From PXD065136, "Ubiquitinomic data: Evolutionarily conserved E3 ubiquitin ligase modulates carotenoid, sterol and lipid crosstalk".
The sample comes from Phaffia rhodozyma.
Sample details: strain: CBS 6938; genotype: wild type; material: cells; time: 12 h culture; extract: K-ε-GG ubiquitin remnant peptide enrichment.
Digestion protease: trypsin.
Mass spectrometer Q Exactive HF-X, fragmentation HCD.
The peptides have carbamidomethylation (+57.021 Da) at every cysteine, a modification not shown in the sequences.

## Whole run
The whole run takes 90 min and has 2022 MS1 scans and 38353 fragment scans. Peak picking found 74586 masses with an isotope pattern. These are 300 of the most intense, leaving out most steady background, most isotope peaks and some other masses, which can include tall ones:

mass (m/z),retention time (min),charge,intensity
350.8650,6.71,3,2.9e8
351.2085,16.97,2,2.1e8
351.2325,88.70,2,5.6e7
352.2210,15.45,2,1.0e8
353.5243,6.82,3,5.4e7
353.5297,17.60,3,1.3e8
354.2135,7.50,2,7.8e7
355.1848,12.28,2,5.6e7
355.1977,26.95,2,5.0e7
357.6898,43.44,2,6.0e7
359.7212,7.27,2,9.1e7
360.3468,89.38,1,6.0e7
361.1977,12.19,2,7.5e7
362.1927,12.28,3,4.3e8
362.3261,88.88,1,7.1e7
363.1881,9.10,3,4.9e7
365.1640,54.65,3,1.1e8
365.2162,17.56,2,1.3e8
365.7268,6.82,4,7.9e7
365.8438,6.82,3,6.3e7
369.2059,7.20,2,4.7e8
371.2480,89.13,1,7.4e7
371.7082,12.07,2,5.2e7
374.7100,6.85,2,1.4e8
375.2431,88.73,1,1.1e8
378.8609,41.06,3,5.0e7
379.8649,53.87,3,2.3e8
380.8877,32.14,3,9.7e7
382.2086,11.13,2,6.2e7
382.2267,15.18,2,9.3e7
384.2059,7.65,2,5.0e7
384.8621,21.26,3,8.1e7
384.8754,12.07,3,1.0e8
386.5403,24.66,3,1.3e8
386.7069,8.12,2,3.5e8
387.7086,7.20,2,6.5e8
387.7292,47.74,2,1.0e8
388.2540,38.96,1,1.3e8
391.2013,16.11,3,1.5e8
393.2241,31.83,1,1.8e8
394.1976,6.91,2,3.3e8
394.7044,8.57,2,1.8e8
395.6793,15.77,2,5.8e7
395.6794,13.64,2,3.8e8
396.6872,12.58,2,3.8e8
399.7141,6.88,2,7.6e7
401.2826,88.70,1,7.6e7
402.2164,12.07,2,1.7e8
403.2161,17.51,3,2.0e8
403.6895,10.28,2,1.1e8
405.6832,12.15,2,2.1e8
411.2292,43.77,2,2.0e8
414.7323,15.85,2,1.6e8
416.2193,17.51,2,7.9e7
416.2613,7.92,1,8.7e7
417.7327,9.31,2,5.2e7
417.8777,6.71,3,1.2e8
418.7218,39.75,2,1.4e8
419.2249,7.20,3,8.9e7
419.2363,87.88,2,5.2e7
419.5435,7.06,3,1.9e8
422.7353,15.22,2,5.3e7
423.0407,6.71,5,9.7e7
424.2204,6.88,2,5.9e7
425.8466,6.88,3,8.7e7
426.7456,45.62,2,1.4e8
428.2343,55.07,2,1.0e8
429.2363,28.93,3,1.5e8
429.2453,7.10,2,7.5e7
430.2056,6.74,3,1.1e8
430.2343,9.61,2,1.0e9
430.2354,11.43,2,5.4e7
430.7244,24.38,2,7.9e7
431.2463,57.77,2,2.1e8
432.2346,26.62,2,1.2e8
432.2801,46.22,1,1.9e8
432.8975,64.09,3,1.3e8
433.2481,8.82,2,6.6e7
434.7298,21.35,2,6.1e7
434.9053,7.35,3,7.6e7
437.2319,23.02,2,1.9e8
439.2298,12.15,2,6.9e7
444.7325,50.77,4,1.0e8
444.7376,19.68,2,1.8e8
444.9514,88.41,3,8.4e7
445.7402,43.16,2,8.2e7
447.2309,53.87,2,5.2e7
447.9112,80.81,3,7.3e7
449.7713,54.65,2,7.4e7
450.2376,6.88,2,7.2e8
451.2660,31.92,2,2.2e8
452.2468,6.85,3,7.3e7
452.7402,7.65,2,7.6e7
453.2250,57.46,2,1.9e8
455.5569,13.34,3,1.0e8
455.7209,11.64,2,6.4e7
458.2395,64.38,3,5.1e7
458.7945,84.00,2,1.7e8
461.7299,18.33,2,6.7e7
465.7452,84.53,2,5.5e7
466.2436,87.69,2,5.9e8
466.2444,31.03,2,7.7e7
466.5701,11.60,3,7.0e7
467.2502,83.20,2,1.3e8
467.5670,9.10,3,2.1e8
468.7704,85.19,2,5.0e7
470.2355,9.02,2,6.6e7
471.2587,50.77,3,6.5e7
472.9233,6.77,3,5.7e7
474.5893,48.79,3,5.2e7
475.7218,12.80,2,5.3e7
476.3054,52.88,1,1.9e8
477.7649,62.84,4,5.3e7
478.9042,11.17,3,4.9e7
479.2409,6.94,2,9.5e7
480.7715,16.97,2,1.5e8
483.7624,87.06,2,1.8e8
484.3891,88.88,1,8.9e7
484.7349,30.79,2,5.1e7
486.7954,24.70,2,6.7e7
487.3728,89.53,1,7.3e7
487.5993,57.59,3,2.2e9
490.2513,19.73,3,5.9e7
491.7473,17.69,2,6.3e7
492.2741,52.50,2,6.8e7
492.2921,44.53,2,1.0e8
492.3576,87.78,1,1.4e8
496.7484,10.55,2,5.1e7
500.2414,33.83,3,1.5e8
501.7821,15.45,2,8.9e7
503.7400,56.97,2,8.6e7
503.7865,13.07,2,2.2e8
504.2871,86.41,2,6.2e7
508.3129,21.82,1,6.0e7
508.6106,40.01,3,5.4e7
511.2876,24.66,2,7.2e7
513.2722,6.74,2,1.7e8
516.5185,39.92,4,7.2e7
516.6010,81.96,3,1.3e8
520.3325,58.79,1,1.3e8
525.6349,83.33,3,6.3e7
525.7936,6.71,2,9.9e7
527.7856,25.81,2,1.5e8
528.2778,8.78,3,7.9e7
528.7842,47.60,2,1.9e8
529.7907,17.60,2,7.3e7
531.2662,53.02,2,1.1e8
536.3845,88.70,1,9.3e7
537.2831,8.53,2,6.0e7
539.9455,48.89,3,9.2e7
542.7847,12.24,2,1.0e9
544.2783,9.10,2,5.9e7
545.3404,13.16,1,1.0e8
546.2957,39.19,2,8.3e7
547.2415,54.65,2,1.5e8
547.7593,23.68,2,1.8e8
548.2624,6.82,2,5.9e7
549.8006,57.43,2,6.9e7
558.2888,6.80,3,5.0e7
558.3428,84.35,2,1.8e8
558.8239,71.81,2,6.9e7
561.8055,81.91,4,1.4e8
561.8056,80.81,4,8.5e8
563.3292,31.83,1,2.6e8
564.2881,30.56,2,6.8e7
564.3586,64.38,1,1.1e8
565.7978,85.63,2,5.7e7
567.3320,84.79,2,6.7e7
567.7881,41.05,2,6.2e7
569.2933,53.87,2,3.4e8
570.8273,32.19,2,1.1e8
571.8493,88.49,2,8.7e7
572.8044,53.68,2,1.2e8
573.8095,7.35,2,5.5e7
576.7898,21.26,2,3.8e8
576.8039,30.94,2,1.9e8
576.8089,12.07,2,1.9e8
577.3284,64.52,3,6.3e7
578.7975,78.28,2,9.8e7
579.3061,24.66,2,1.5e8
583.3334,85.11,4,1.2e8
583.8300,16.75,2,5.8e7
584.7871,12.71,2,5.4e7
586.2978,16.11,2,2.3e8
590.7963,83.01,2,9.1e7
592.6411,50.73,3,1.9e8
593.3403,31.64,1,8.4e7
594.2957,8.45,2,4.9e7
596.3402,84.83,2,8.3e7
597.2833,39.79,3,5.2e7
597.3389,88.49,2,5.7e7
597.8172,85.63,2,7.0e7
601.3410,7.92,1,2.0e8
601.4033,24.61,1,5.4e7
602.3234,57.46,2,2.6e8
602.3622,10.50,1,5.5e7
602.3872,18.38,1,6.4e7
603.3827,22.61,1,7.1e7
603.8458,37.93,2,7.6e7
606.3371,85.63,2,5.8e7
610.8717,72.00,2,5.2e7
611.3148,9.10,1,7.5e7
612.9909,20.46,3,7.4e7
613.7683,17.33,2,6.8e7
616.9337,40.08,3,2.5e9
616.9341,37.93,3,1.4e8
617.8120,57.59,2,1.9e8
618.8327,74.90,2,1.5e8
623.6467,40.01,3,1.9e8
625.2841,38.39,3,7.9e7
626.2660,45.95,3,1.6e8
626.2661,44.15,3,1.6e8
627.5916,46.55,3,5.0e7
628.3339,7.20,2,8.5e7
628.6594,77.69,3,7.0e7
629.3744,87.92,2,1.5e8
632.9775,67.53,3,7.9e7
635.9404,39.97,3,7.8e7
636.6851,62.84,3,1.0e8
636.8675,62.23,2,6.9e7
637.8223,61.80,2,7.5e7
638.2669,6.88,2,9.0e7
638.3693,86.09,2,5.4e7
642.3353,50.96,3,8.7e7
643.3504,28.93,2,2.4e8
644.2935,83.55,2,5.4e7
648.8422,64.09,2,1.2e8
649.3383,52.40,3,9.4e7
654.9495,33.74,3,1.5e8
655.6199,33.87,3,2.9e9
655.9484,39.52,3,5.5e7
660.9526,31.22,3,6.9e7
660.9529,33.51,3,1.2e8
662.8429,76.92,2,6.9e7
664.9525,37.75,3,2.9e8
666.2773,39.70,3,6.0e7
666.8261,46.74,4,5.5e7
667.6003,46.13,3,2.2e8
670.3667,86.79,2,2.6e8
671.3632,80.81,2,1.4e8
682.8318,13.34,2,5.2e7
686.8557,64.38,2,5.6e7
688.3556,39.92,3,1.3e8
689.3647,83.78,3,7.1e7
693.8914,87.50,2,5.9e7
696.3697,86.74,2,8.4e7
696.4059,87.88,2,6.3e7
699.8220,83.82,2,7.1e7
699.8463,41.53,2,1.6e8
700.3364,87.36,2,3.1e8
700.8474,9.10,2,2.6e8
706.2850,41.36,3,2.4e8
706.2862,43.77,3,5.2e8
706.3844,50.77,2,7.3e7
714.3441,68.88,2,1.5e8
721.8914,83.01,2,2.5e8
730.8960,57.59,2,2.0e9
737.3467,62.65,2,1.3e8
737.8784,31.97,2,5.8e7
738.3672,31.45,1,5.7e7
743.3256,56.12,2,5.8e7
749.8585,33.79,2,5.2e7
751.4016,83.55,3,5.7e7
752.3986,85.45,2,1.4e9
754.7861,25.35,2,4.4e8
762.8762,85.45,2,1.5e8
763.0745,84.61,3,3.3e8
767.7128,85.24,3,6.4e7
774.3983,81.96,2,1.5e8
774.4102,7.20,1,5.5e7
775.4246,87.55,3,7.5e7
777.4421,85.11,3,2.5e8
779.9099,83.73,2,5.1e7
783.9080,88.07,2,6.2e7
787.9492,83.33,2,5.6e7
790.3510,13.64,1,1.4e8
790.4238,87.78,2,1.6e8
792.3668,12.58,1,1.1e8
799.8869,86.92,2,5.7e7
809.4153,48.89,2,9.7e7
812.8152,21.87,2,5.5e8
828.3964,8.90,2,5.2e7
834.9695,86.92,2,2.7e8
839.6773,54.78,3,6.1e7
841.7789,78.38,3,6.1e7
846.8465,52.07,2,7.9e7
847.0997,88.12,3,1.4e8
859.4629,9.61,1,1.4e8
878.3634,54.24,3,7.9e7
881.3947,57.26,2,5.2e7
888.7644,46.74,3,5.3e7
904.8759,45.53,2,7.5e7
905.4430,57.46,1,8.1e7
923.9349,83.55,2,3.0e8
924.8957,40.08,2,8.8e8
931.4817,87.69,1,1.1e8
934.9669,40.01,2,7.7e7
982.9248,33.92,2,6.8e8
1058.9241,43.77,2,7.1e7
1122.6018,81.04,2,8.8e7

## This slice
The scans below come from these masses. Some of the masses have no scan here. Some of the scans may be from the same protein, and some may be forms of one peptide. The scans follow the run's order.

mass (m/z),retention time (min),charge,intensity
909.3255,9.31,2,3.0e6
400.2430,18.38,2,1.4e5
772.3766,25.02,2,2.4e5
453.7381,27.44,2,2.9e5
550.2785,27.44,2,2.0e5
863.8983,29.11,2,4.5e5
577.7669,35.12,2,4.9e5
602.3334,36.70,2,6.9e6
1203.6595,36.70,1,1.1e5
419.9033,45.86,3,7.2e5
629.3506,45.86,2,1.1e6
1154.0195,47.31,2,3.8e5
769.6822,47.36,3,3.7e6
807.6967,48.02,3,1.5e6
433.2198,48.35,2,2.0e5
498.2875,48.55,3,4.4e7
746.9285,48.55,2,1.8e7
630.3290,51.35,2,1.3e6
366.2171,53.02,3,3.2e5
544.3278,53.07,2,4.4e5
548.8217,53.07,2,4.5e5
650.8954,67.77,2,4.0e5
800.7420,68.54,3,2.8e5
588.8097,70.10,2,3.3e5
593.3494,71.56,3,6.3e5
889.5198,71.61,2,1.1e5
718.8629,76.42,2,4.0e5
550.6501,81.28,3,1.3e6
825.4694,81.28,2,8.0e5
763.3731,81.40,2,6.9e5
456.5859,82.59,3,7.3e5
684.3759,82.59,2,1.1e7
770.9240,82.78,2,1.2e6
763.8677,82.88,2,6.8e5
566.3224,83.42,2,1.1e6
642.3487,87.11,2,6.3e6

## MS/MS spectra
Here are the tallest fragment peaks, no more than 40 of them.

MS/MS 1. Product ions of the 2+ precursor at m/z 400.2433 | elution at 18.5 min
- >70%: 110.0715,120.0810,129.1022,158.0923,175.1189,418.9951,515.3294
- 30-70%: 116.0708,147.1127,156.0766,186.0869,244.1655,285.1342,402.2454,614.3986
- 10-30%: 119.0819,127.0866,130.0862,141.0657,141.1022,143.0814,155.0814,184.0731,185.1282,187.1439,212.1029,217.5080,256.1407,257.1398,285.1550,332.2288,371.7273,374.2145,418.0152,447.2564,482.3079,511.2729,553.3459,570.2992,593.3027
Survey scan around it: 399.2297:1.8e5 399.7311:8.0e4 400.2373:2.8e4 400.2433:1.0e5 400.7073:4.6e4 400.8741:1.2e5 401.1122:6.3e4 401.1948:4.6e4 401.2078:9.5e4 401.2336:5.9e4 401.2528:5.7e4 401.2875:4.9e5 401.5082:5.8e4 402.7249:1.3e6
Identified fragments: a2+ at 158.0923, y1+ at 175.1189, b2+ at 186.0869, b3+ at 285.1550, y3+ at 402.2454, y4+ at 515.3294, y5+ at 614.3986
Best match: NAVIVQR - very likely

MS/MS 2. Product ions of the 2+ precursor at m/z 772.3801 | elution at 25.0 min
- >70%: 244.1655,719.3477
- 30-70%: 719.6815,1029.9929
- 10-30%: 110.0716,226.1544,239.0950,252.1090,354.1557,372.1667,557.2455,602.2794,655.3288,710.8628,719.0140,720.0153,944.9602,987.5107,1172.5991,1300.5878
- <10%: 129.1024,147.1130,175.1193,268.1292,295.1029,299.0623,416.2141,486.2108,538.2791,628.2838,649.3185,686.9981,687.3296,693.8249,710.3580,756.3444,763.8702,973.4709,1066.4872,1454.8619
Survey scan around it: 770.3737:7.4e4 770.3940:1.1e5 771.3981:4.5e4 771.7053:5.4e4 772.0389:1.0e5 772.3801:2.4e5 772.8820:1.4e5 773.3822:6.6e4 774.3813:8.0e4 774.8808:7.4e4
Identified fragments: imm. H at 110.0716, y1-H2O+ at 129.1024, y1+ at 147.1130, y2-H2O+ at 226.1544, y2+ at 244.1655, int HN at 252.1090, b3-H2O+ at 354.1557, b3+ at 372.1667, y4+ at 416.2141, b4+ at 486.2108, b5+ at 557.2455, b6+ at 628.2838, y13++ at 655.3288, b7+ at 756.3444, p-NH3++ at 763.8702, y10+ at 987.5107, y12+ at 1172.5991, b13+ at 1300.5878
Best match: AYHNAAQTASIGDPK - near certain

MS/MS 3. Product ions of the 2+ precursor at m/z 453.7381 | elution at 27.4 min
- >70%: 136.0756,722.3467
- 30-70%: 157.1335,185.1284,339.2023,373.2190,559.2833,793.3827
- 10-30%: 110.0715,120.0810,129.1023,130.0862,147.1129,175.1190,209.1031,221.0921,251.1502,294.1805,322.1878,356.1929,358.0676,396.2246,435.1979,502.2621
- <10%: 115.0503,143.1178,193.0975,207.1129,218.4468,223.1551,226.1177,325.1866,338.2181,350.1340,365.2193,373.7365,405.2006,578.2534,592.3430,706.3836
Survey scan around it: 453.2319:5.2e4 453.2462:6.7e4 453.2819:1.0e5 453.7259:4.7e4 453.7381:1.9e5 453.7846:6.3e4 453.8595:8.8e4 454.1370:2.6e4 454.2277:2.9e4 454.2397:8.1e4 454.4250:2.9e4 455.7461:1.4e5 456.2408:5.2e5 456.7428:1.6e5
Identified fragments: imm. Y at 136.0756, a2+ at 157.1335, y1+ at 175.1190, b2+ at 185.1284, int YG-CO at 193.0975, int YG at 221.0921, int YGE at 350.1340, y3-NH3+ at 356.1929, y3+ at 373.2190, y4+ at 502.2621, y5+ at 559.2833, y6+ at 722.3467, y7+ at 793.3827
Best match: LAYGEPTR - near certain

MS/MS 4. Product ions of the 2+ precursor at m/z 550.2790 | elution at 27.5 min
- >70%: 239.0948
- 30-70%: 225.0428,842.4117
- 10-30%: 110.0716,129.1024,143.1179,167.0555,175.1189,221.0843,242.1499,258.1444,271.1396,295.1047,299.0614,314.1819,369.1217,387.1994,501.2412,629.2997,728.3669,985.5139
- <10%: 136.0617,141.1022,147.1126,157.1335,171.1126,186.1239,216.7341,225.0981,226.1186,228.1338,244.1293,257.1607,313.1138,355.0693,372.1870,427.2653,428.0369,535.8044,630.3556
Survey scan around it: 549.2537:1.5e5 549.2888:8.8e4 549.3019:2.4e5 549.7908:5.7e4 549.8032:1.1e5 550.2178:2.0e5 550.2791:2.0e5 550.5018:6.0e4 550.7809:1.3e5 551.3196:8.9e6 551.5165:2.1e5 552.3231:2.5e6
Identified fragments: y1+ at 175.1189, b3+ at 258.1444, b4+ at 372.1870, y3+ at 387.1994, y4+ at 501.2412, y5+ at 629.2997, y6+ at 728.3669, y7+ at 842.4117
Best match: SGINVQNPDR - near certain

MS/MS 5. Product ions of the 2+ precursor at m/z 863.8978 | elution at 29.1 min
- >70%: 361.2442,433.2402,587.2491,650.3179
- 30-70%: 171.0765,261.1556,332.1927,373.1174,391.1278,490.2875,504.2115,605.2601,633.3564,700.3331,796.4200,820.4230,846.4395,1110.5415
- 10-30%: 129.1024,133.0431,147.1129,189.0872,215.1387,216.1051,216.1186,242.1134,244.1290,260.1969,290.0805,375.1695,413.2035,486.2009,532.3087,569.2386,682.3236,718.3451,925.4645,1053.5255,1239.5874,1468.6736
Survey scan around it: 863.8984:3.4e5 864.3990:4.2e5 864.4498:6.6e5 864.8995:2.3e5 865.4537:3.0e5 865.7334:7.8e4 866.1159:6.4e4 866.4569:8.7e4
Identified fragments: y1-H2O+ at 129.1024, y1+ at 147.1129, b2-H2O+ at 171.0765, b2+ at 189.0872, b3-H2O+ at 242.1134, y2-NH3+ at 244.1290, y2+ at 261.1556, y3+ at 332.1927, y4+ at 433.2402, y5+ at 532.3087, y6+ at 633.3564, y7+ at 796.4200, y8+ at 925.4645, y9+ at 1053.5255, y10+ at 1110.5415, y11+ at 1239.5874
Best match: STAGGNEGQEYTVTANK - near certain

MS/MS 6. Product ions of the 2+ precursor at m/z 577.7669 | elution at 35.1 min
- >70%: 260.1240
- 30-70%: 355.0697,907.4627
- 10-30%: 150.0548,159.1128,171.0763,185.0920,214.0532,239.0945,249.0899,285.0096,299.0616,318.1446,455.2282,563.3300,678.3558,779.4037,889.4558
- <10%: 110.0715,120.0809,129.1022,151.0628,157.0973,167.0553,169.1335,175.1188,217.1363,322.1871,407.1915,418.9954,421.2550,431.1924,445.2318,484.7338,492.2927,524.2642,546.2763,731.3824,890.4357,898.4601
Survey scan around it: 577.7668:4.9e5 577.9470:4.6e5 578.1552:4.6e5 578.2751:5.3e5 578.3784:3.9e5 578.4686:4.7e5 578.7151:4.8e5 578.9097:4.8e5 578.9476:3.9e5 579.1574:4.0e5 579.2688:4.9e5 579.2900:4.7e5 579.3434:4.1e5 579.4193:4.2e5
Identified fragments: no ion series assigned
Best match: no reliable match

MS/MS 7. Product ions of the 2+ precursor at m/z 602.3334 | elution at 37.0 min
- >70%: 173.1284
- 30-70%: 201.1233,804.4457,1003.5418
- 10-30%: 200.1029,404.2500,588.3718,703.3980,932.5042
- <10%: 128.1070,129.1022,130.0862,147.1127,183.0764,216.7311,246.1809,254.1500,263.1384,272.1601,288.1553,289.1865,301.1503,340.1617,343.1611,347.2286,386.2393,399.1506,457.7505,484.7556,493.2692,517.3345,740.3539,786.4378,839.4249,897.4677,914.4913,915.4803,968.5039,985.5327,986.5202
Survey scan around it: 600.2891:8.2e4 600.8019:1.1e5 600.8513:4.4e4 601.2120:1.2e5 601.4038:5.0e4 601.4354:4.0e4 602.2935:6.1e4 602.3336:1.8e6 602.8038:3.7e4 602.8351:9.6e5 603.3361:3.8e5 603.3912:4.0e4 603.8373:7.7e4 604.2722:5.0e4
Identified fragments: y1-H2O+ at 129.1022, y1-NH3+ at 130.0862, y1+ at 147.1127, a2+ at 173.1284, int AQ at 200.1029, b2+ at 201.1233, y2+ at 246.1809, b3-H2O+ at 254.1500, b3+ at 272.1601, int AQT at 301.1503, y3+ at 347.2286, y4-H2O+ at 386.2393, y4+ at 404.2500, y9-H2O++ at 457.7505, y10-H2O++ at 493.2692, y5+ at 517.3345, y6+ at 588.3718, y7+ at 703.3980, y8-H2O+ at 786.4378, y8+ at 804.4457, b9-H2O+ at 839.4249, y9-H2O+ at 914.4913, y9-NH3+ at 915.4803, y9+ at 932.5042, y10-H2O+ at 985.5327, y10-NH3+ at 986.5202, y10+ at 1003.5418
Best match: TVAQTDALGTVK - near certain

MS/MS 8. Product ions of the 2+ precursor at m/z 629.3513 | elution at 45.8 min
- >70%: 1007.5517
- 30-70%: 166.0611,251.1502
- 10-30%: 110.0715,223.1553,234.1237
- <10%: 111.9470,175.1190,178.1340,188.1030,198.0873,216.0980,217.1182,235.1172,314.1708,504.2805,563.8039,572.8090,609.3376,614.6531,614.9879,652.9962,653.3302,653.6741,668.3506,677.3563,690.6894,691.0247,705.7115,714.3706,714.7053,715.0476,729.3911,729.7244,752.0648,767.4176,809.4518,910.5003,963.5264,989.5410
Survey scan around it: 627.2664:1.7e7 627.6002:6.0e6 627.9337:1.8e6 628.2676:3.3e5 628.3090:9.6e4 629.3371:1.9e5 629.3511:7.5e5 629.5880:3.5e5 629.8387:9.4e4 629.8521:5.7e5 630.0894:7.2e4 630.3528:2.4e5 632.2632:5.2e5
Identified fragments: imm. H at 110.0715, y1+ at 175.1190, a2+ at 223.1553, int HP at 235.1172, b2+ at 251.1502, y9++ at 504.2805, y10-H2O++ at 563.8039, y10++ at 572.8090, y5+ at 609.3376, y7+ at 809.4518, y8+ at 910.5003, y9-H2O+ at 989.5410, y9+ at 1007.5517
Best match: IHPTTVITGYR - near certain

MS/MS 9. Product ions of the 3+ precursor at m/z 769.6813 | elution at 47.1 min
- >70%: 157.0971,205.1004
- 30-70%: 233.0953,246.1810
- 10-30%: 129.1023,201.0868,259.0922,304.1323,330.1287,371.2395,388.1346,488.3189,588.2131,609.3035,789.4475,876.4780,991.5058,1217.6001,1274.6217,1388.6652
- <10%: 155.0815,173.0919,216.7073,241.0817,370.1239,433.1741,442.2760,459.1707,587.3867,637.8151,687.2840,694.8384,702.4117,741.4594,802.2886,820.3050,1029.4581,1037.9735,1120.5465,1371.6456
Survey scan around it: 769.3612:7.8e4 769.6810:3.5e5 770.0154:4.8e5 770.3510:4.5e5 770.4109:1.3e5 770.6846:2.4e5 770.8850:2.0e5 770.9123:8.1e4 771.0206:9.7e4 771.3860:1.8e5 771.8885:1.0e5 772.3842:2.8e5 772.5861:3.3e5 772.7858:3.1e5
Identified fragments: int GP at 155.0815, int AE-CO at 173.0919, int AE at 201.0868, a2+ at 205.1004, b2+ at 233.0953, int EE-H2O at 241.0817, y2+ at 246.1810, int EE at 259.0922, b3+ at 304.1323, int AEE at 330.1287, int EEE-H2O at 370.1239, int K(gg)K at 371.2395, int EEE at 388.1346, b4+ at 433.1741, int AEEE at 459.1707, y3+ at 488.3189, y4+ at 587.3867, y10++ at 609.3035, y11++ at 637.8151, y12++ at 694.8384, y5+ at 702.4117, y6+ at 789.4475, b7-H2O+ at 802.2886, b7+ at 820.3050, y7+ at 876.4780, y8+ at 991.5058, y18-NH3++ at 1029.4581, y18++ at 1037.9735, y9+ at 1120.5465, y10+ at 1217.6001, y11+ at 1274.6217, y12-NH3+ at 1371.6456, y12+ at 1388.6652
Best match: TMAEEEEVNGPEDSSDVK(gg)KV - very likely; or TMAEEEEVNGPEDSSDVKK(gg)V - long shot
The doubt is over which residue is modified.

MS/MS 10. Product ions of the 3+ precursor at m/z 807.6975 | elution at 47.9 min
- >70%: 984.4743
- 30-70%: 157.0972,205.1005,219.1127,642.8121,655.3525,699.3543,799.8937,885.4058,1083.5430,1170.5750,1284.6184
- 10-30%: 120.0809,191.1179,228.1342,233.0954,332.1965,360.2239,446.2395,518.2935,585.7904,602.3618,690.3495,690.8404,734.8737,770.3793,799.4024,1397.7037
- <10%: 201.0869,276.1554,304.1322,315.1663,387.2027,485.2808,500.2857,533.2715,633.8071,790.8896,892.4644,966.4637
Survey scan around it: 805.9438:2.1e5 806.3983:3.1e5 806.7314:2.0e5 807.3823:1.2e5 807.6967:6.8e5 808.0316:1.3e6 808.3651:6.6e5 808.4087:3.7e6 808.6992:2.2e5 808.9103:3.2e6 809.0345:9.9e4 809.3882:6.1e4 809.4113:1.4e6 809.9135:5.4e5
Identified fragments: a2+ at 205.1005, b2+ at 233.0954, b3+ at 304.1322, y2+ at 360.2239, y3+ at 602.3618
Best match: TMAEEEEVNGPEDSSDVK(gg)K(gg)V - toss-up

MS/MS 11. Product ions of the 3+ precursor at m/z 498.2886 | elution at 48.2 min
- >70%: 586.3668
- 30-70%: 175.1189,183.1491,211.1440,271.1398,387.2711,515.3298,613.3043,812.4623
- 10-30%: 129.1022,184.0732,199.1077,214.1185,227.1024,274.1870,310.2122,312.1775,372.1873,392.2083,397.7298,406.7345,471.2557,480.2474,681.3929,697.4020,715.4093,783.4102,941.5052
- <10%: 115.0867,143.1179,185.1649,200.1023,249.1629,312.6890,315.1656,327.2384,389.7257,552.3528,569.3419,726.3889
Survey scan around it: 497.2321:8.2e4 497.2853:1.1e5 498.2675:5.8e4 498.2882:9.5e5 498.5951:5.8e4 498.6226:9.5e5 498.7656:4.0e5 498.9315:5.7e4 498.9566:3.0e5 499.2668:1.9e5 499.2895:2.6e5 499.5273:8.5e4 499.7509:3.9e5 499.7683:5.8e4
Identified fragments: y1+ at 175.1189, a2+ at 183.1491, int EP-CO at 199.1077, int AQ at 200.1023, b2+ at 211.1440, int EP at 227.1024, y2+ at 274.1870, b3+ at 310.2122, int K(gg)E at 372.1873, y3+ at 387.2711, b6++ at 389.7257, y7-H2O++ at 397.7298, y7++ at 406.7345, y8++ at 471.2557, y4+ at 515.3298, b4+ at 552.3528, y5-NH3+ at 569.3419, y5+ at 586.3668, b5+ at 681.3929, y6-H2O+ at 697.4020, y6+ at 715.4093, y7+ at 812.4623, y8+ at 941.5052
Best match: PLVK(gg)EPEAQIVR - near certain

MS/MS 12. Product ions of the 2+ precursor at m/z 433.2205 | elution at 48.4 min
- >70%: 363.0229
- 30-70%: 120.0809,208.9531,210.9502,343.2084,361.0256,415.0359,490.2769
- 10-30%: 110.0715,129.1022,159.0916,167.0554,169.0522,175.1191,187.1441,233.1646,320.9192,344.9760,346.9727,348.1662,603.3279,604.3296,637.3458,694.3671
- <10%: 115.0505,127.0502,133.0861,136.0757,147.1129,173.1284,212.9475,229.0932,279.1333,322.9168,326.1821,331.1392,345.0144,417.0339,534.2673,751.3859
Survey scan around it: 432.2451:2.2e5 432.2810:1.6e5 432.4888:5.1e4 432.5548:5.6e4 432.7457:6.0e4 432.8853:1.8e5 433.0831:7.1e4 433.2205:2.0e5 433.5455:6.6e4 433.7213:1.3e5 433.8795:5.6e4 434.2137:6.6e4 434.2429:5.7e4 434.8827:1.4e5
Identified fragments: b2+ at 115.0505, imm. F at 120.0809, y1+ at 175.1191, b4+ at 229.0932, y3-NH3+ at 326.1821, y3+ at 343.2084, y4+ at 490.2769, y5+ at 637.3458, y6+ at 694.3671, y7+ at 751.3859
Best match: GGGGFFPAR - near certain

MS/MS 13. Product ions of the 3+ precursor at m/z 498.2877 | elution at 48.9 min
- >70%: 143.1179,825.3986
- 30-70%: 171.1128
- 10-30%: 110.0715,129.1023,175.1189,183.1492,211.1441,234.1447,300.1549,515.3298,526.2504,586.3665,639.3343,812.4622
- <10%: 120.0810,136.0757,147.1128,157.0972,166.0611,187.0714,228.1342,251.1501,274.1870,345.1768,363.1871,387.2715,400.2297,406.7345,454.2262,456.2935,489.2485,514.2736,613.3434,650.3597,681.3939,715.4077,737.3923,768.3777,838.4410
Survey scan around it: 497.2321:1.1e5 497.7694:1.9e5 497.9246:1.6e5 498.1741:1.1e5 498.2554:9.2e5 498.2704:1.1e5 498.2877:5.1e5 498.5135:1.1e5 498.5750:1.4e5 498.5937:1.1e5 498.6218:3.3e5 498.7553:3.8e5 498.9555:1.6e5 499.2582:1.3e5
Same precursor as scan 11. The peaks in common include that scan's y1+, y2+, y3+, y4+, y5+, y6+, y7+ and y7++.
Identified fragments: y1+ at 175.1189, a2+ at 183.1492, b2+ at 211.1441, y2+ at 274.1870, y3+ at 387.2715, y7++ at 406.7345, y4+ at 515.3298, y5+ at 586.3665, b5+ at 681.3939, y6+ at 715.4077, y7+ at 812.4622
Best match: PLVK(gg)EPEAQIVR - near certain

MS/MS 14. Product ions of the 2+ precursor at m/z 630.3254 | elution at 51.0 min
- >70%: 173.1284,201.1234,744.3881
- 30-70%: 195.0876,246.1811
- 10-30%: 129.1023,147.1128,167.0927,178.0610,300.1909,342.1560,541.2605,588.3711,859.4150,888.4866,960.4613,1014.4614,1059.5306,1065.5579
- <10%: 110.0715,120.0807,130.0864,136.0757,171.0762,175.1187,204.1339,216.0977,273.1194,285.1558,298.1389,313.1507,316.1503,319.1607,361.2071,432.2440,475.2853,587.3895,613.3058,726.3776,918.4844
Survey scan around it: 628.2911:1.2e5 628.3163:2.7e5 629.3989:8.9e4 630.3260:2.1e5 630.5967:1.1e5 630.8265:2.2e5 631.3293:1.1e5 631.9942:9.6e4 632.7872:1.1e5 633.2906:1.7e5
Identified fragments: y1-H2O+ at 129.1023, y1-NH3+ at 130.0864, y1+ at 147.1128, a2+ at 173.1284, b2+ at 201.1234, y2+ at 204.1339, int SQ at 216.0977, int VTD-H2O at 298.1389, b3+ at 300.1909, int PSQ at 313.1507, int VTD at 316.1503, y3+ at 319.1607, y4+ at 432.2440, int PSQLD at 541.2605, y7-H2O+ at 726.3776, y7+ at 744.3881, y8+ at 859.4150, y9+ at 960.4613, y10+ at 1059.5306
Best match: SIVTDPSQLDGK - near certain

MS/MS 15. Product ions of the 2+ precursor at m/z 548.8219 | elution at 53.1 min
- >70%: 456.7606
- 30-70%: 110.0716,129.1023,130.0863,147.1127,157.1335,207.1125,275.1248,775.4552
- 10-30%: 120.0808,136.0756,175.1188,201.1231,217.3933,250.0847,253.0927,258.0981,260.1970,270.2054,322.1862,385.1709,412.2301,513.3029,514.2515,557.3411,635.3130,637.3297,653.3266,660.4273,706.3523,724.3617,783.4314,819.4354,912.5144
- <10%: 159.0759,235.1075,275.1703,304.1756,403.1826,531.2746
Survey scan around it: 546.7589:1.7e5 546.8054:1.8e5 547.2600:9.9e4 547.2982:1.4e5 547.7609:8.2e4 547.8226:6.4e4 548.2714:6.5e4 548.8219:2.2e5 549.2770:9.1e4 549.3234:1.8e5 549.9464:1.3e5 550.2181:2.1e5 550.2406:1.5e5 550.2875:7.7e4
Identified fragments: imm. H at 110.0716, y1-H2O+ at 129.1023, y1-NH3+ at 130.0863, y1+ at 147.1127, a2+ at 157.1335, int SL at 201.1231, int HD at 253.0927, y2+ at 260.1970, b3-H2O+ at 304.1756, b3+ at 322.1862, int DSLS at 403.1826, y8++ at 456.7606, y9++ at 513.3029, b6+ at 637.3297, y6+ at 660.4273, b7-H2O+ at 706.3523, b7+ at 724.3617, y7+ at 775.4552, b8-H2O+ at 819.4354, y8+ at 912.5144
Best match: ALHDSLSIIK - near certain

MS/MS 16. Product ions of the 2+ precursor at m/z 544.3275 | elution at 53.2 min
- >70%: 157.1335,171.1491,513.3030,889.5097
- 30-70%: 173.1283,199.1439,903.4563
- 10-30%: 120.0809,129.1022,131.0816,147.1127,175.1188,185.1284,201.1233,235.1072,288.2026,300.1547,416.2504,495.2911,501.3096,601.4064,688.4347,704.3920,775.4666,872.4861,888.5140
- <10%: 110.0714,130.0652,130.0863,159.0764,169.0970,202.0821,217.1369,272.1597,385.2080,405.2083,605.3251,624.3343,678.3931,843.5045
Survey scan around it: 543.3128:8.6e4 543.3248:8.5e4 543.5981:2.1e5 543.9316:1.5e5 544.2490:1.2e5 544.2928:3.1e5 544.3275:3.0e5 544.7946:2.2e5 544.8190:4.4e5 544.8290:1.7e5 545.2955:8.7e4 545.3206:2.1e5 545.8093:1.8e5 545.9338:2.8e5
Identified fragments: a2+ at 171.1491, y1+ at 175.1188, b2+ at 199.1439, y2+ at 288.2026, y5+ at 601.4064, y6+ at 688.4347, y7+ at 775.4666, y8-NH3+ at 872.4861, y8+ at 889.5097
Best match: VVNSSSIILR - near certain
Looks chimeric with: AIDFQPPATK (2+), giving y1+ at 147.1127, b2+ at 185.1284, b3+ at 300.1547, y4+ at 416.2504, y5+ at 513.3030, y8+ at 903.4563

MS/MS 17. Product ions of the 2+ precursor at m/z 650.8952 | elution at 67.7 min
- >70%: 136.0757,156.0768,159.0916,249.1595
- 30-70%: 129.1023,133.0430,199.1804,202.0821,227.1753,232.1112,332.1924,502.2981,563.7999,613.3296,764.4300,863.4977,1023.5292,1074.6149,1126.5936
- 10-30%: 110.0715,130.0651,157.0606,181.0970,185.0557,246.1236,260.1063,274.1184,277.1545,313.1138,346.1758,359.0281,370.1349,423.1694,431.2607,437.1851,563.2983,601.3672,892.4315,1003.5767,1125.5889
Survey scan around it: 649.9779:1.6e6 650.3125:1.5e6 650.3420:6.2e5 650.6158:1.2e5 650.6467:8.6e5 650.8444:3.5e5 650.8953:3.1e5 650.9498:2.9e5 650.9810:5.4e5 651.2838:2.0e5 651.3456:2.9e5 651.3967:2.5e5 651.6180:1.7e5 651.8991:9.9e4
Identified fragments: y1-H2O+ at 129.1023, a2+ at 199.1804, b2+ at 227.1753, y10++ at 502.2981, y10+ at 1003.5767, y11+ at 1074.6149
Best match: ILASGANVILTTK - toss-up
Looks chimeric with: LYCVYVAVGQK (2+), giving b2+ at 277.1545, y3+ at 332.1924, y4+ at 431.2607, b3+ at 437.1851, y6+ at 601.3672, y7+ at 764.4300, y8+ at 863.4977, y9+ at 1023.5292

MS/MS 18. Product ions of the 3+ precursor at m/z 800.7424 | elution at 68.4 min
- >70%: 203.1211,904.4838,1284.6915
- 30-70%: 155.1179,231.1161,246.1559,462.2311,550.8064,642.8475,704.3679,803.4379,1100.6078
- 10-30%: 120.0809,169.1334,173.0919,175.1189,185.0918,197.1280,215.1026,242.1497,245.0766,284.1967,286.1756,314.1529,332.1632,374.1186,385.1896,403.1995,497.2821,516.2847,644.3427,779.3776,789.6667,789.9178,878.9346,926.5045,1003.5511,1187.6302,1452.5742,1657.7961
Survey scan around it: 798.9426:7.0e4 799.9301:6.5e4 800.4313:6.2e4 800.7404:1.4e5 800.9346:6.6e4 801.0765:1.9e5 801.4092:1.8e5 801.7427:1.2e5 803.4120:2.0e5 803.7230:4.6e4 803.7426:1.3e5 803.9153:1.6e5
Identified fragments: int PV-CO at 169.1334, int TA at 173.0919, y1+ at 175.1189, int PS at 185.0918, int PV at 197.1280, a2+ at 203.1211, int VD at 215.1026, b2+ at 231.1161, int LQ at 242.1497, int DE at 245.0766, y2+ at 246.1559, int TAL at 286.1756, b3-H2O+ at 314.1529, b3+ at 332.1632, int DEE at 374.1186, b4-H2O+ at 385.1896, b4+ at 403.1995, y4+ at 462.2311, b5+ at 516.2847, y9++ at 550.8064, y11++ at 642.8475, b6+ at 644.3427, y5+ at 704.3679, y6+ at 803.4379, y15++ at 878.9346, y7+ at 904.4838, y8+ at 1003.5511, y9+ at 1100.6078, y10+ at 1187.6302, y11+ at 1284.6915, y14+ at 1657.7961
Best match: VMTALQVDEEPSPVTVK(gg)SEAR - near certain

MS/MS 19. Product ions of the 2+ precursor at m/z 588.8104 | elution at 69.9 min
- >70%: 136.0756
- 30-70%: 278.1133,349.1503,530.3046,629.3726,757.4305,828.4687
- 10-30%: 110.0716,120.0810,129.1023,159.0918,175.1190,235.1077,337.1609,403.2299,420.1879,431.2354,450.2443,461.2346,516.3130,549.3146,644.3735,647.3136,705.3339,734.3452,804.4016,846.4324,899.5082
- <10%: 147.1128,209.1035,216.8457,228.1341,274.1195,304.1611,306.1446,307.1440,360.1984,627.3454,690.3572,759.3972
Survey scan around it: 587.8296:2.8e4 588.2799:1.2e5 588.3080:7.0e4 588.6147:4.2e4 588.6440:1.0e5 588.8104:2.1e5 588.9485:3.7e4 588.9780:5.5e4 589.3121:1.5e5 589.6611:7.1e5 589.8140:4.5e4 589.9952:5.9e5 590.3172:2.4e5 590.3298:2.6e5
Identified fragments: no ion series assigned
Best match: no confident match
Some peaks fit a peptide that may have been co-isolated: AHQLVMEGYSWAQDK (3+), giving y1+ at 147.1128, b2+ at 209.1035, b3+ at 337.1609, b4+ at 450.2443, y4+ at 461.2346, b5+ at 549.3146, y5+ at 647.3136, y6+ at 734.3452

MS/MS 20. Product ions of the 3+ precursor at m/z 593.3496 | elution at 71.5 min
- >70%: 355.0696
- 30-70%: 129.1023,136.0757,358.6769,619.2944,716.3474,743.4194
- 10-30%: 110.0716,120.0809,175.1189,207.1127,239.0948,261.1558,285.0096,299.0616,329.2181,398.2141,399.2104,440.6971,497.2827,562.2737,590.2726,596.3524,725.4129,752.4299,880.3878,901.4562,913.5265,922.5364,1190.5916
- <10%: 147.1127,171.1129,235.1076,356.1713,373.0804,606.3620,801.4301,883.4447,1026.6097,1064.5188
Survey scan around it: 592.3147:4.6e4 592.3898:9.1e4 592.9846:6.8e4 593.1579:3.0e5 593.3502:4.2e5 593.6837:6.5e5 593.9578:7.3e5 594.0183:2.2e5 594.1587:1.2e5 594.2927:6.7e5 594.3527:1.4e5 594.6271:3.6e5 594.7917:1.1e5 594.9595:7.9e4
Identified fragments: imm. H at 110.0716, imm. F at 120.0809, y1-H2O+ at 129.1023, y1+ at 147.1127, y2+ at 261.1558, b3+ at 329.2181, y3+ at 398.2141, y4+ at 497.2827, y5+ at 596.3524, b6-H2O+ at 606.3620, y13++ at 725.4129, y6+ at 743.4194, b7+ at 752.4299, y8+ at 913.5265, b9+ at 922.5364, y9+ at 1026.6097
Best match: KVTPPTQLGIFVVHNK - near certain

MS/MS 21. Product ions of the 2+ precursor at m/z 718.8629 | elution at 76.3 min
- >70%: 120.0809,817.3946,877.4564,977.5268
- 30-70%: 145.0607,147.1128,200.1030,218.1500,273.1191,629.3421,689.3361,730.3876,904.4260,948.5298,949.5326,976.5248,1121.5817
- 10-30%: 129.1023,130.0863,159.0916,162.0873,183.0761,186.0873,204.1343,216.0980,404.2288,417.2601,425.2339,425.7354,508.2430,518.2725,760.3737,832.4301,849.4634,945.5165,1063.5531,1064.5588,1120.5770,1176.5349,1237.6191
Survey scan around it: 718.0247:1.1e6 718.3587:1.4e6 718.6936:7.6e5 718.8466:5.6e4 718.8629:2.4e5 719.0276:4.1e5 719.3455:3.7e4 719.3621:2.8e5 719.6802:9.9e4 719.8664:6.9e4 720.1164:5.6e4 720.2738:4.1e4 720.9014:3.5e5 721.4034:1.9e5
Identified fragments: y1-H2O+ at 129.1023, y1-NH3+ at 130.0863, y1+ at 147.1128, imm. W at 159.0916, b2-NH3+ at 183.0761, b2+ at 200.1030, y2+ at 204.1343, y7+ at 832.4301, y8+ at 945.5165, y10+ at 1237.6191
Best match: AQYEIQNSWLGK - very likely
Looks chimeric with: LFRPDTFVSGQSGAGNNWAK (3+), giving y2+ at 218.1500, y3+ at 404.2288, b3+ at 417.2601, y4+ at 518.2725, b5+ at 629.3421, y6+ at 689.3361, b6+ at 730.3876, y7+ at 760.3737, y8+ at 817.3946, b7+ at 877.4564, y9+ at 904.4260, b8+ at 976.5248, b9+ at 1063.5531, b10+ at 1120.5770, y12+ at 1176.5349

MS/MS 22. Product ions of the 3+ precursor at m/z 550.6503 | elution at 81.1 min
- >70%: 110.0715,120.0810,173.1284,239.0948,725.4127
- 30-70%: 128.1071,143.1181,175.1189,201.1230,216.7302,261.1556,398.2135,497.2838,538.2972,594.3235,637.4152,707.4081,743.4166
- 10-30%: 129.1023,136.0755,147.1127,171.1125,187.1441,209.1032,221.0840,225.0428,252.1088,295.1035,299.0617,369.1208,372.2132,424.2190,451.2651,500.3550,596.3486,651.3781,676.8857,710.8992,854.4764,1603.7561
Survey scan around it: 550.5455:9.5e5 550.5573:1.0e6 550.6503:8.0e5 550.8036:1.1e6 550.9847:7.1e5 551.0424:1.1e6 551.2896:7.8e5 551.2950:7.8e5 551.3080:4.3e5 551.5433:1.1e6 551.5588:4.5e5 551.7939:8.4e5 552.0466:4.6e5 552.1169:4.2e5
Against scan 20, the neutral mass is about 128.10 Da lighter. Shared peaks include scan 20's y1+, y2+, y3+, y4+, y5+, y6+ and y13++. Moved by the same mass: that scan's b3+ to 201.1230 (b2+ here).
Identified fragments: imm. H at 110.0715, imm. F at 120.0810, y1-H2O+ at 129.1023, int LG-CO at 143.1181, y1+ at 147.1127, int LG at 171.1125, a2+ at 173.1284, b2+ at 201.1230, int HN at 252.1088, y2+ at 261.1556, y6++ at 372.2132, y3+ at 398.2135, int PPTQ at 424.2190, y4+ at 497.2838, int PPTQLG at 594.3235, y5+ at 596.3486, y12++ at 676.8857, y13++ at 725.4127, y6+ at 743.4166
Best match: VTPPTQLGIFVVHNK - near certain

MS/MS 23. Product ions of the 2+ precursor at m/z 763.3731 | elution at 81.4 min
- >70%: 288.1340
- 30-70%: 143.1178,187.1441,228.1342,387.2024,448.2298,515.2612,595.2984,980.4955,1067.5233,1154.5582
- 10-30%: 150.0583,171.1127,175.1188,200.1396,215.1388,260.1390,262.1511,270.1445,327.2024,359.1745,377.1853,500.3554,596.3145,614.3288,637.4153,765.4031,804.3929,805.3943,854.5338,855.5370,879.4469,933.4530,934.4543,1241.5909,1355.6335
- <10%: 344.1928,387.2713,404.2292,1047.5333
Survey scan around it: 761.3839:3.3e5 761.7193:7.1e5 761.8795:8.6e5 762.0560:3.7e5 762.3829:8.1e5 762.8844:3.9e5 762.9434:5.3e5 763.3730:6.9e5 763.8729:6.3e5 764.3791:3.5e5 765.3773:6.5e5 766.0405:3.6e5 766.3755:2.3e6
Identified fragments: a2+ at 143.1178, b2+ at 171.1127, y1+ at 175.1188, a3+ at 200.1396, b3+ at 228.1342, y2+ at 262.1511, y3+ at 448.2298, y4+ at 595.2984, y6+ at 765.4031, y7+ at 879.4469, y8+ at 980.4955, y9+ at 1067.5233, y10+ at 1154.5582, y11+ at 1241.5909, y13+ at 1355.6335
Best match: GLGGSSSTNGLFWSR - near certain

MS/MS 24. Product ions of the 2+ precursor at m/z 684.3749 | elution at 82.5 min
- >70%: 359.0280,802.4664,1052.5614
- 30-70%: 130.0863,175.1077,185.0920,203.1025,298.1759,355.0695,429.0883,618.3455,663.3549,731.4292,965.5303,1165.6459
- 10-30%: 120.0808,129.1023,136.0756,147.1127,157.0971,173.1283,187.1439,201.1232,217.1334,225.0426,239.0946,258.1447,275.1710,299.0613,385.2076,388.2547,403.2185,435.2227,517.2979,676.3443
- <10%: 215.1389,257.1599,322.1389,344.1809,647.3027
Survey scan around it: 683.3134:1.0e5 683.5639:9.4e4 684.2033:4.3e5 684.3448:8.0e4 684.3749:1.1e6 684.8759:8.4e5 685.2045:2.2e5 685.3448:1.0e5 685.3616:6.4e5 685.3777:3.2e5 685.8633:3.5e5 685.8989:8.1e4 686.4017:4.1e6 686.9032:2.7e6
Identified fragments: y1-H2O+ at 129.1023, y1-NH3+ at 130.0863, imm. Y at 136.0756, y1+ at 147.1127, int LS-CO at 173.1283, a2+ at 175.1077, b2-H2O+ at 185.0920, int TL-CO at 187.1439, int LS at 201.1232, b2+ at 203.1025, int TL at 215.1389, y2-H2O+ at 257.1599, y2-NH3+ at 258.1447, y2+ at 275.1710, b3-H2O+ at 298.1759, int SYA at 322.1389, int ITE at 344.1809, b4-H2O+ at 385.2076, y3+ at 388.2547, b4+ at 403.2185, int LSYA at 435.2227, y4+ at 517.2979, y5+ at 618.3455, y6+ at 731.4292, y7+ at 802.4664, y8+ at 965.5303, y9+ at 1052.5614, y10+ at 1165.6459
Best match: TTLSYAITELQK - near certain

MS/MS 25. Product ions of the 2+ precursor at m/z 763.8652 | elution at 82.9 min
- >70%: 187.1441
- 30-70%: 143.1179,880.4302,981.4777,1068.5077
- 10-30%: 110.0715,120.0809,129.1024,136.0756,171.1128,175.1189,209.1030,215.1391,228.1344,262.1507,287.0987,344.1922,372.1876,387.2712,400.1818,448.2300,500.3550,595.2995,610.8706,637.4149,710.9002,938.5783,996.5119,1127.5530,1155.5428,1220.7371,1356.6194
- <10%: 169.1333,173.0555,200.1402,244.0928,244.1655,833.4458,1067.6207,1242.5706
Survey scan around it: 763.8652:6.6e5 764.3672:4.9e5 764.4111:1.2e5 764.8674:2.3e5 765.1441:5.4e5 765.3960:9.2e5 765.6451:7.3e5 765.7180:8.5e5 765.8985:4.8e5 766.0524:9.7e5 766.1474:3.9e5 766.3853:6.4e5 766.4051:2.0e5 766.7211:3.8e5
Against scan 23, this peptide measures about 0.98 Da heavier. Recurring here: scan 23's b2+, b3+, y1+, y2+, y3+ and y4+. Moved by the same mass: that scan's y7+ to 880.4302, y8+ to 981.4777, y9+ to 1068.5077, y10+ to 1155.5428, y11+ to 1242.5706.
Identified fragments: imm. F at 120.0809, a2+ at 143.1179, b2+ at 171.1128, int N(deam)G at 173.0555, y1+ at 175.1189, a3+ at 200.1402, b3+ at 228.1344, y2+ at 262.1507, a5+ at 344.1922, b5+ at 372.1876, y3+ at 448.2300, y4+ at 595.2995, y7+ at 880.4302, y8+ at 981.4777, y9+ at 1068.5077, y10+ at 1155.5428, y11+ at 1242.5706, y13+ at 1356.6194
Best match: GLGGSSSTN(deam)GLFWSR - very likely

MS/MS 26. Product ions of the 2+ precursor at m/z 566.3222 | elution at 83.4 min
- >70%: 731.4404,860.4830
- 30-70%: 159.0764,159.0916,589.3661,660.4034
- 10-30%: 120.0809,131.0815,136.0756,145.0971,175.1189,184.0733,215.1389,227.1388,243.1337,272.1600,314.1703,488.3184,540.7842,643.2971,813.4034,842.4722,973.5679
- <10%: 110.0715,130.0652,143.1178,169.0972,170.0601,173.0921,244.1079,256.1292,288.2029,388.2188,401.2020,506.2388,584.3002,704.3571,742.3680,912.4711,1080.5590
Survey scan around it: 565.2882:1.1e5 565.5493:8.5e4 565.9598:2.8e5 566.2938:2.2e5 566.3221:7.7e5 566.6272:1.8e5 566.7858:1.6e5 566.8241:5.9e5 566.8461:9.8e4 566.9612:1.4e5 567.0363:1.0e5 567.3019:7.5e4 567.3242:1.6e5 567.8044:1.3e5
Identified fragments: a2+ at 131.0815, int AT-CO at 145.0971, b2+ at 159.0764, int AT at 173.0921, y1+ at 175.1189, int LE-CO at 215.1389, int LE at 243.1337, b3+ at 272.1600, y2+ at 288.2029, int ALE at 314.1703, b4+ at 401.2020, y4+ at 488.3184, y5+ at 589.3661, y6+ at 660.4034, y7+ at 731.4404, y8-H2O+ at 842.4722, y8+ at 860.4830, y9+ at 973.5679
Best match: SALEAATSLLR - near certain

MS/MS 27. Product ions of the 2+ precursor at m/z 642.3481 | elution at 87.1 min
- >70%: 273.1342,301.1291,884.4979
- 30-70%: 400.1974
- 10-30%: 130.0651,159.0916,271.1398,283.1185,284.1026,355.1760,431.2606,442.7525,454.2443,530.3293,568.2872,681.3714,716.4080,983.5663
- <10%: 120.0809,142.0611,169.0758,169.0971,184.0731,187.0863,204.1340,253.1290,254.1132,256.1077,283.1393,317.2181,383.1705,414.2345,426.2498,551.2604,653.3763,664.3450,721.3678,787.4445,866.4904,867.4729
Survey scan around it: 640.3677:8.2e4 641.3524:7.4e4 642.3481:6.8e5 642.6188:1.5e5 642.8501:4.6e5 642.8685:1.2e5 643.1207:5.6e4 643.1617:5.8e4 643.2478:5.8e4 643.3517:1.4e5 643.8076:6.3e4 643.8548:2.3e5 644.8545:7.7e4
Identified fragments: imm. W at 159.0916, int PA at 169.0971, y2+ at 204.1340, a2+ at 273.1342, b2-H2O+ at 283.1185, b2-NH3+ at 284.1026, b2+ at 301.1291, y3+ at 317.2181, int PAW at 355.1760, b3-NH3+ at 383.1705, b3+ at 400.1974, y4-NH3+ at 414.2345, y4+ at 431.2606, y8++ at 442.7525, int WVPA at 454.2443, y5+ at 530.3293, b5-NH3+ at 551.2604, b5+ at 568.2872, int PAWVNL at 681.3714, y6+ at 716.4080, y7+ at 787.4445, y8-NH3+ at 867.4729, y8+ at 884.4979, y9+ at 983.5663
Best match: NWVPAWVNLGK - near certain

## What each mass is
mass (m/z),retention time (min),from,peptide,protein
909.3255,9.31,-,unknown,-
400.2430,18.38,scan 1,NAVIVQR,Protein tyrosine phosphatase SHP1/Cofactor for p97 ATPase-mediated vesicle membrane fusion (A0A0F7SJD7)
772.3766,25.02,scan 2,AYHNAAQTASIGDPK,T-complex protein 1 subunit alpha (A0A0F7SK06)
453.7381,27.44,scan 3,LAYGEPTR,Prtase-like protein (A0A0F7SFV3)
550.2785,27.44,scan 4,SGINVQNPDR,Protein tyrosine phosphatase SHP1/Cofactor for p97 ATPase-mediated vesicle membrane fusion (A0A0F7SJD7)
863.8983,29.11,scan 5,STAGGNEGQEYTVTANK,Gmc oxidoreductase (A0A0F7SVI0)
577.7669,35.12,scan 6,unknown,-
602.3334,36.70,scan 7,TVAQTDALGTVK,Gmc oxidoreductase (A0A0F7SVI0)
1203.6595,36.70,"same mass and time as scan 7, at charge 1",TVAQTDALGTVK,Gmc oxidoreductase (A0A0F7SVI0)
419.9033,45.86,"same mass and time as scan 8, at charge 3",IHPTTVITGYR,T-complex protein 1 subunit alpha (A0A0F7SK06)
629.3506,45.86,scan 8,IHPTTVITGYR,T-complex protein 1 subunit alpha (A0A0F7SK06)
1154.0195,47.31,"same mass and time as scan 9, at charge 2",TMAEEEEVNGPEDSSDVK(gg)KV (site uncertain),Amino acid transporter (A0A0F7SL00)
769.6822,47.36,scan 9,TMAEEEEVNGPEDSSDVK(gg)KV (site uncertain),Amino acid transporter (A0A0F7SL00)
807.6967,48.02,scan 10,TMAEEEEVNGPEDSSDVK(gg)K(gg)V (only a guess),"Amino acid transporter (A0A0F7SL00), if the peptide is right"
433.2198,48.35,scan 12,GGGGFFPAR,Prtase-like protein (A0A0F7SFV3)
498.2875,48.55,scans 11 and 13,PLVK(gg)EPEAQIVR,Amino acid transporter (A0A0F7SL00)
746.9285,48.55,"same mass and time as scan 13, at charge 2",PLVK(gg)EPEAQIVR,Amino acid transporter (A0A0F7SL00)
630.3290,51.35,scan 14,SIVTDPSQLDGK,Gmc oxidoreductase (A0A0F7SVI0)
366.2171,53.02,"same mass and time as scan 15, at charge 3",ALHDSLSIIK,T-complex protein 1 subunit alpha (A0A0F7SK06)
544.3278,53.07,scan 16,VVNSSSIILR,T-complex protein 1 subunit alpha (A0A0F7SK06)
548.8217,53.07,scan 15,ALHDSLSIIK,T-complex protein 1 subunit alpha (A0A0F7SK06)
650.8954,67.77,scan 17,ILASGANVILTTK (uncertain),"T-complex protein 1 subunit alpha (A0A0F7SK06), if the peptide is right"
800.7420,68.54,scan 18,VMTALQVDEEPSPVTVK(gg)SEAR,Amino acid transporter (A0A0F7SL00)
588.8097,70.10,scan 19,unknown,-
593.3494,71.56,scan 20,KVTPPTQLGIFVVHNK,Prtase-like protein (A0A0F7SFV3)
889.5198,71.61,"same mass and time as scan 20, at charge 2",KVTPPTQLGIFVVHNK,Prtase-like protein (A0A0F7SFV3)
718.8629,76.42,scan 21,AQYEIQNSWLGK,Gmc oxidoreductase (A0A0F7SVI0)
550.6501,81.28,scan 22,VTPPTQLGIFVVHNK,Prtase-like protein (A0A0F7SFV3)
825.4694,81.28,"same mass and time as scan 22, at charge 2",VTPPTQLGIFVVHNK,Prtase-like protein (A0A0F7SFV3)
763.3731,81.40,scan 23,GLGGSSSTNGLFWSR,Gmc oxidoreductase (A0A0F7SVI0)
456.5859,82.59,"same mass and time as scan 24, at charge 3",TTLSYAITELQK,Prtase-like protein (A0A0F7SFV3)
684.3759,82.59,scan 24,TTLSYAITELQK,Prtase-like protein (A0A0F7SFV3)
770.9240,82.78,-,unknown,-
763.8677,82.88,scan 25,GLGGSSSTN(deam)GLFWSR,Gmc oxidoreductase (A0A0F7SVI0)
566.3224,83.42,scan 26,SALEAATSLLR,T-complex protein 1 subunit alpha (A0A0F7SK06)
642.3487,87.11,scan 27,NWVPAWVNLGK,Gmc oxidoreductase (A0A0F7SVI0)

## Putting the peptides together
- Scans 1 and 4: 2 peptides of Protein tyrosine phosphatase SHP1/Cofactor for p97 ATPase-mediated vesicle membrane fusion (A0A0F7SJD7, Phaffia rhodozyma). These scans cover residues 171-180 and 460-466 of its 468 residues.
- Scans 2, 8, 15, 16 and 26: 5 peptides of T-complex protein 1 subunit alpha (A0A0F7SK06, Phaffia rhodozyma). These scans cover residues 120-130, 377-386, 399-408, 477-491 and 527-537 of its 557 residues. Scan 17 may belong here too.
- Scans 3, 12, 20, 22 and 24: 5 peptides of Prtase-like protein (A0A0F7SFV3, Phaffia rhodozyma). These scans cover residues 46-54, 129-140, 155-170 and 210-217 of its 228 residues.
- Scans 5, 7, 14, 21, 23, 25 and 27: 6 peptides of Gmc oxidoreductase (A0A0F7SVI0, Phaffia rhodozyma). These scans cover residues 402-413, 479-490, 497-511, 586-596, 670-686 and 827-838 of its 1087 residues.
- Scans 9, 11, 13 and 18: 3 peptides of Amino acid transporter (A0A0F7SL00, Phaffia rhodozyma). These scans cover residues 2-34 and 533-552 of its 552 residues. Scan 10 may belong here too.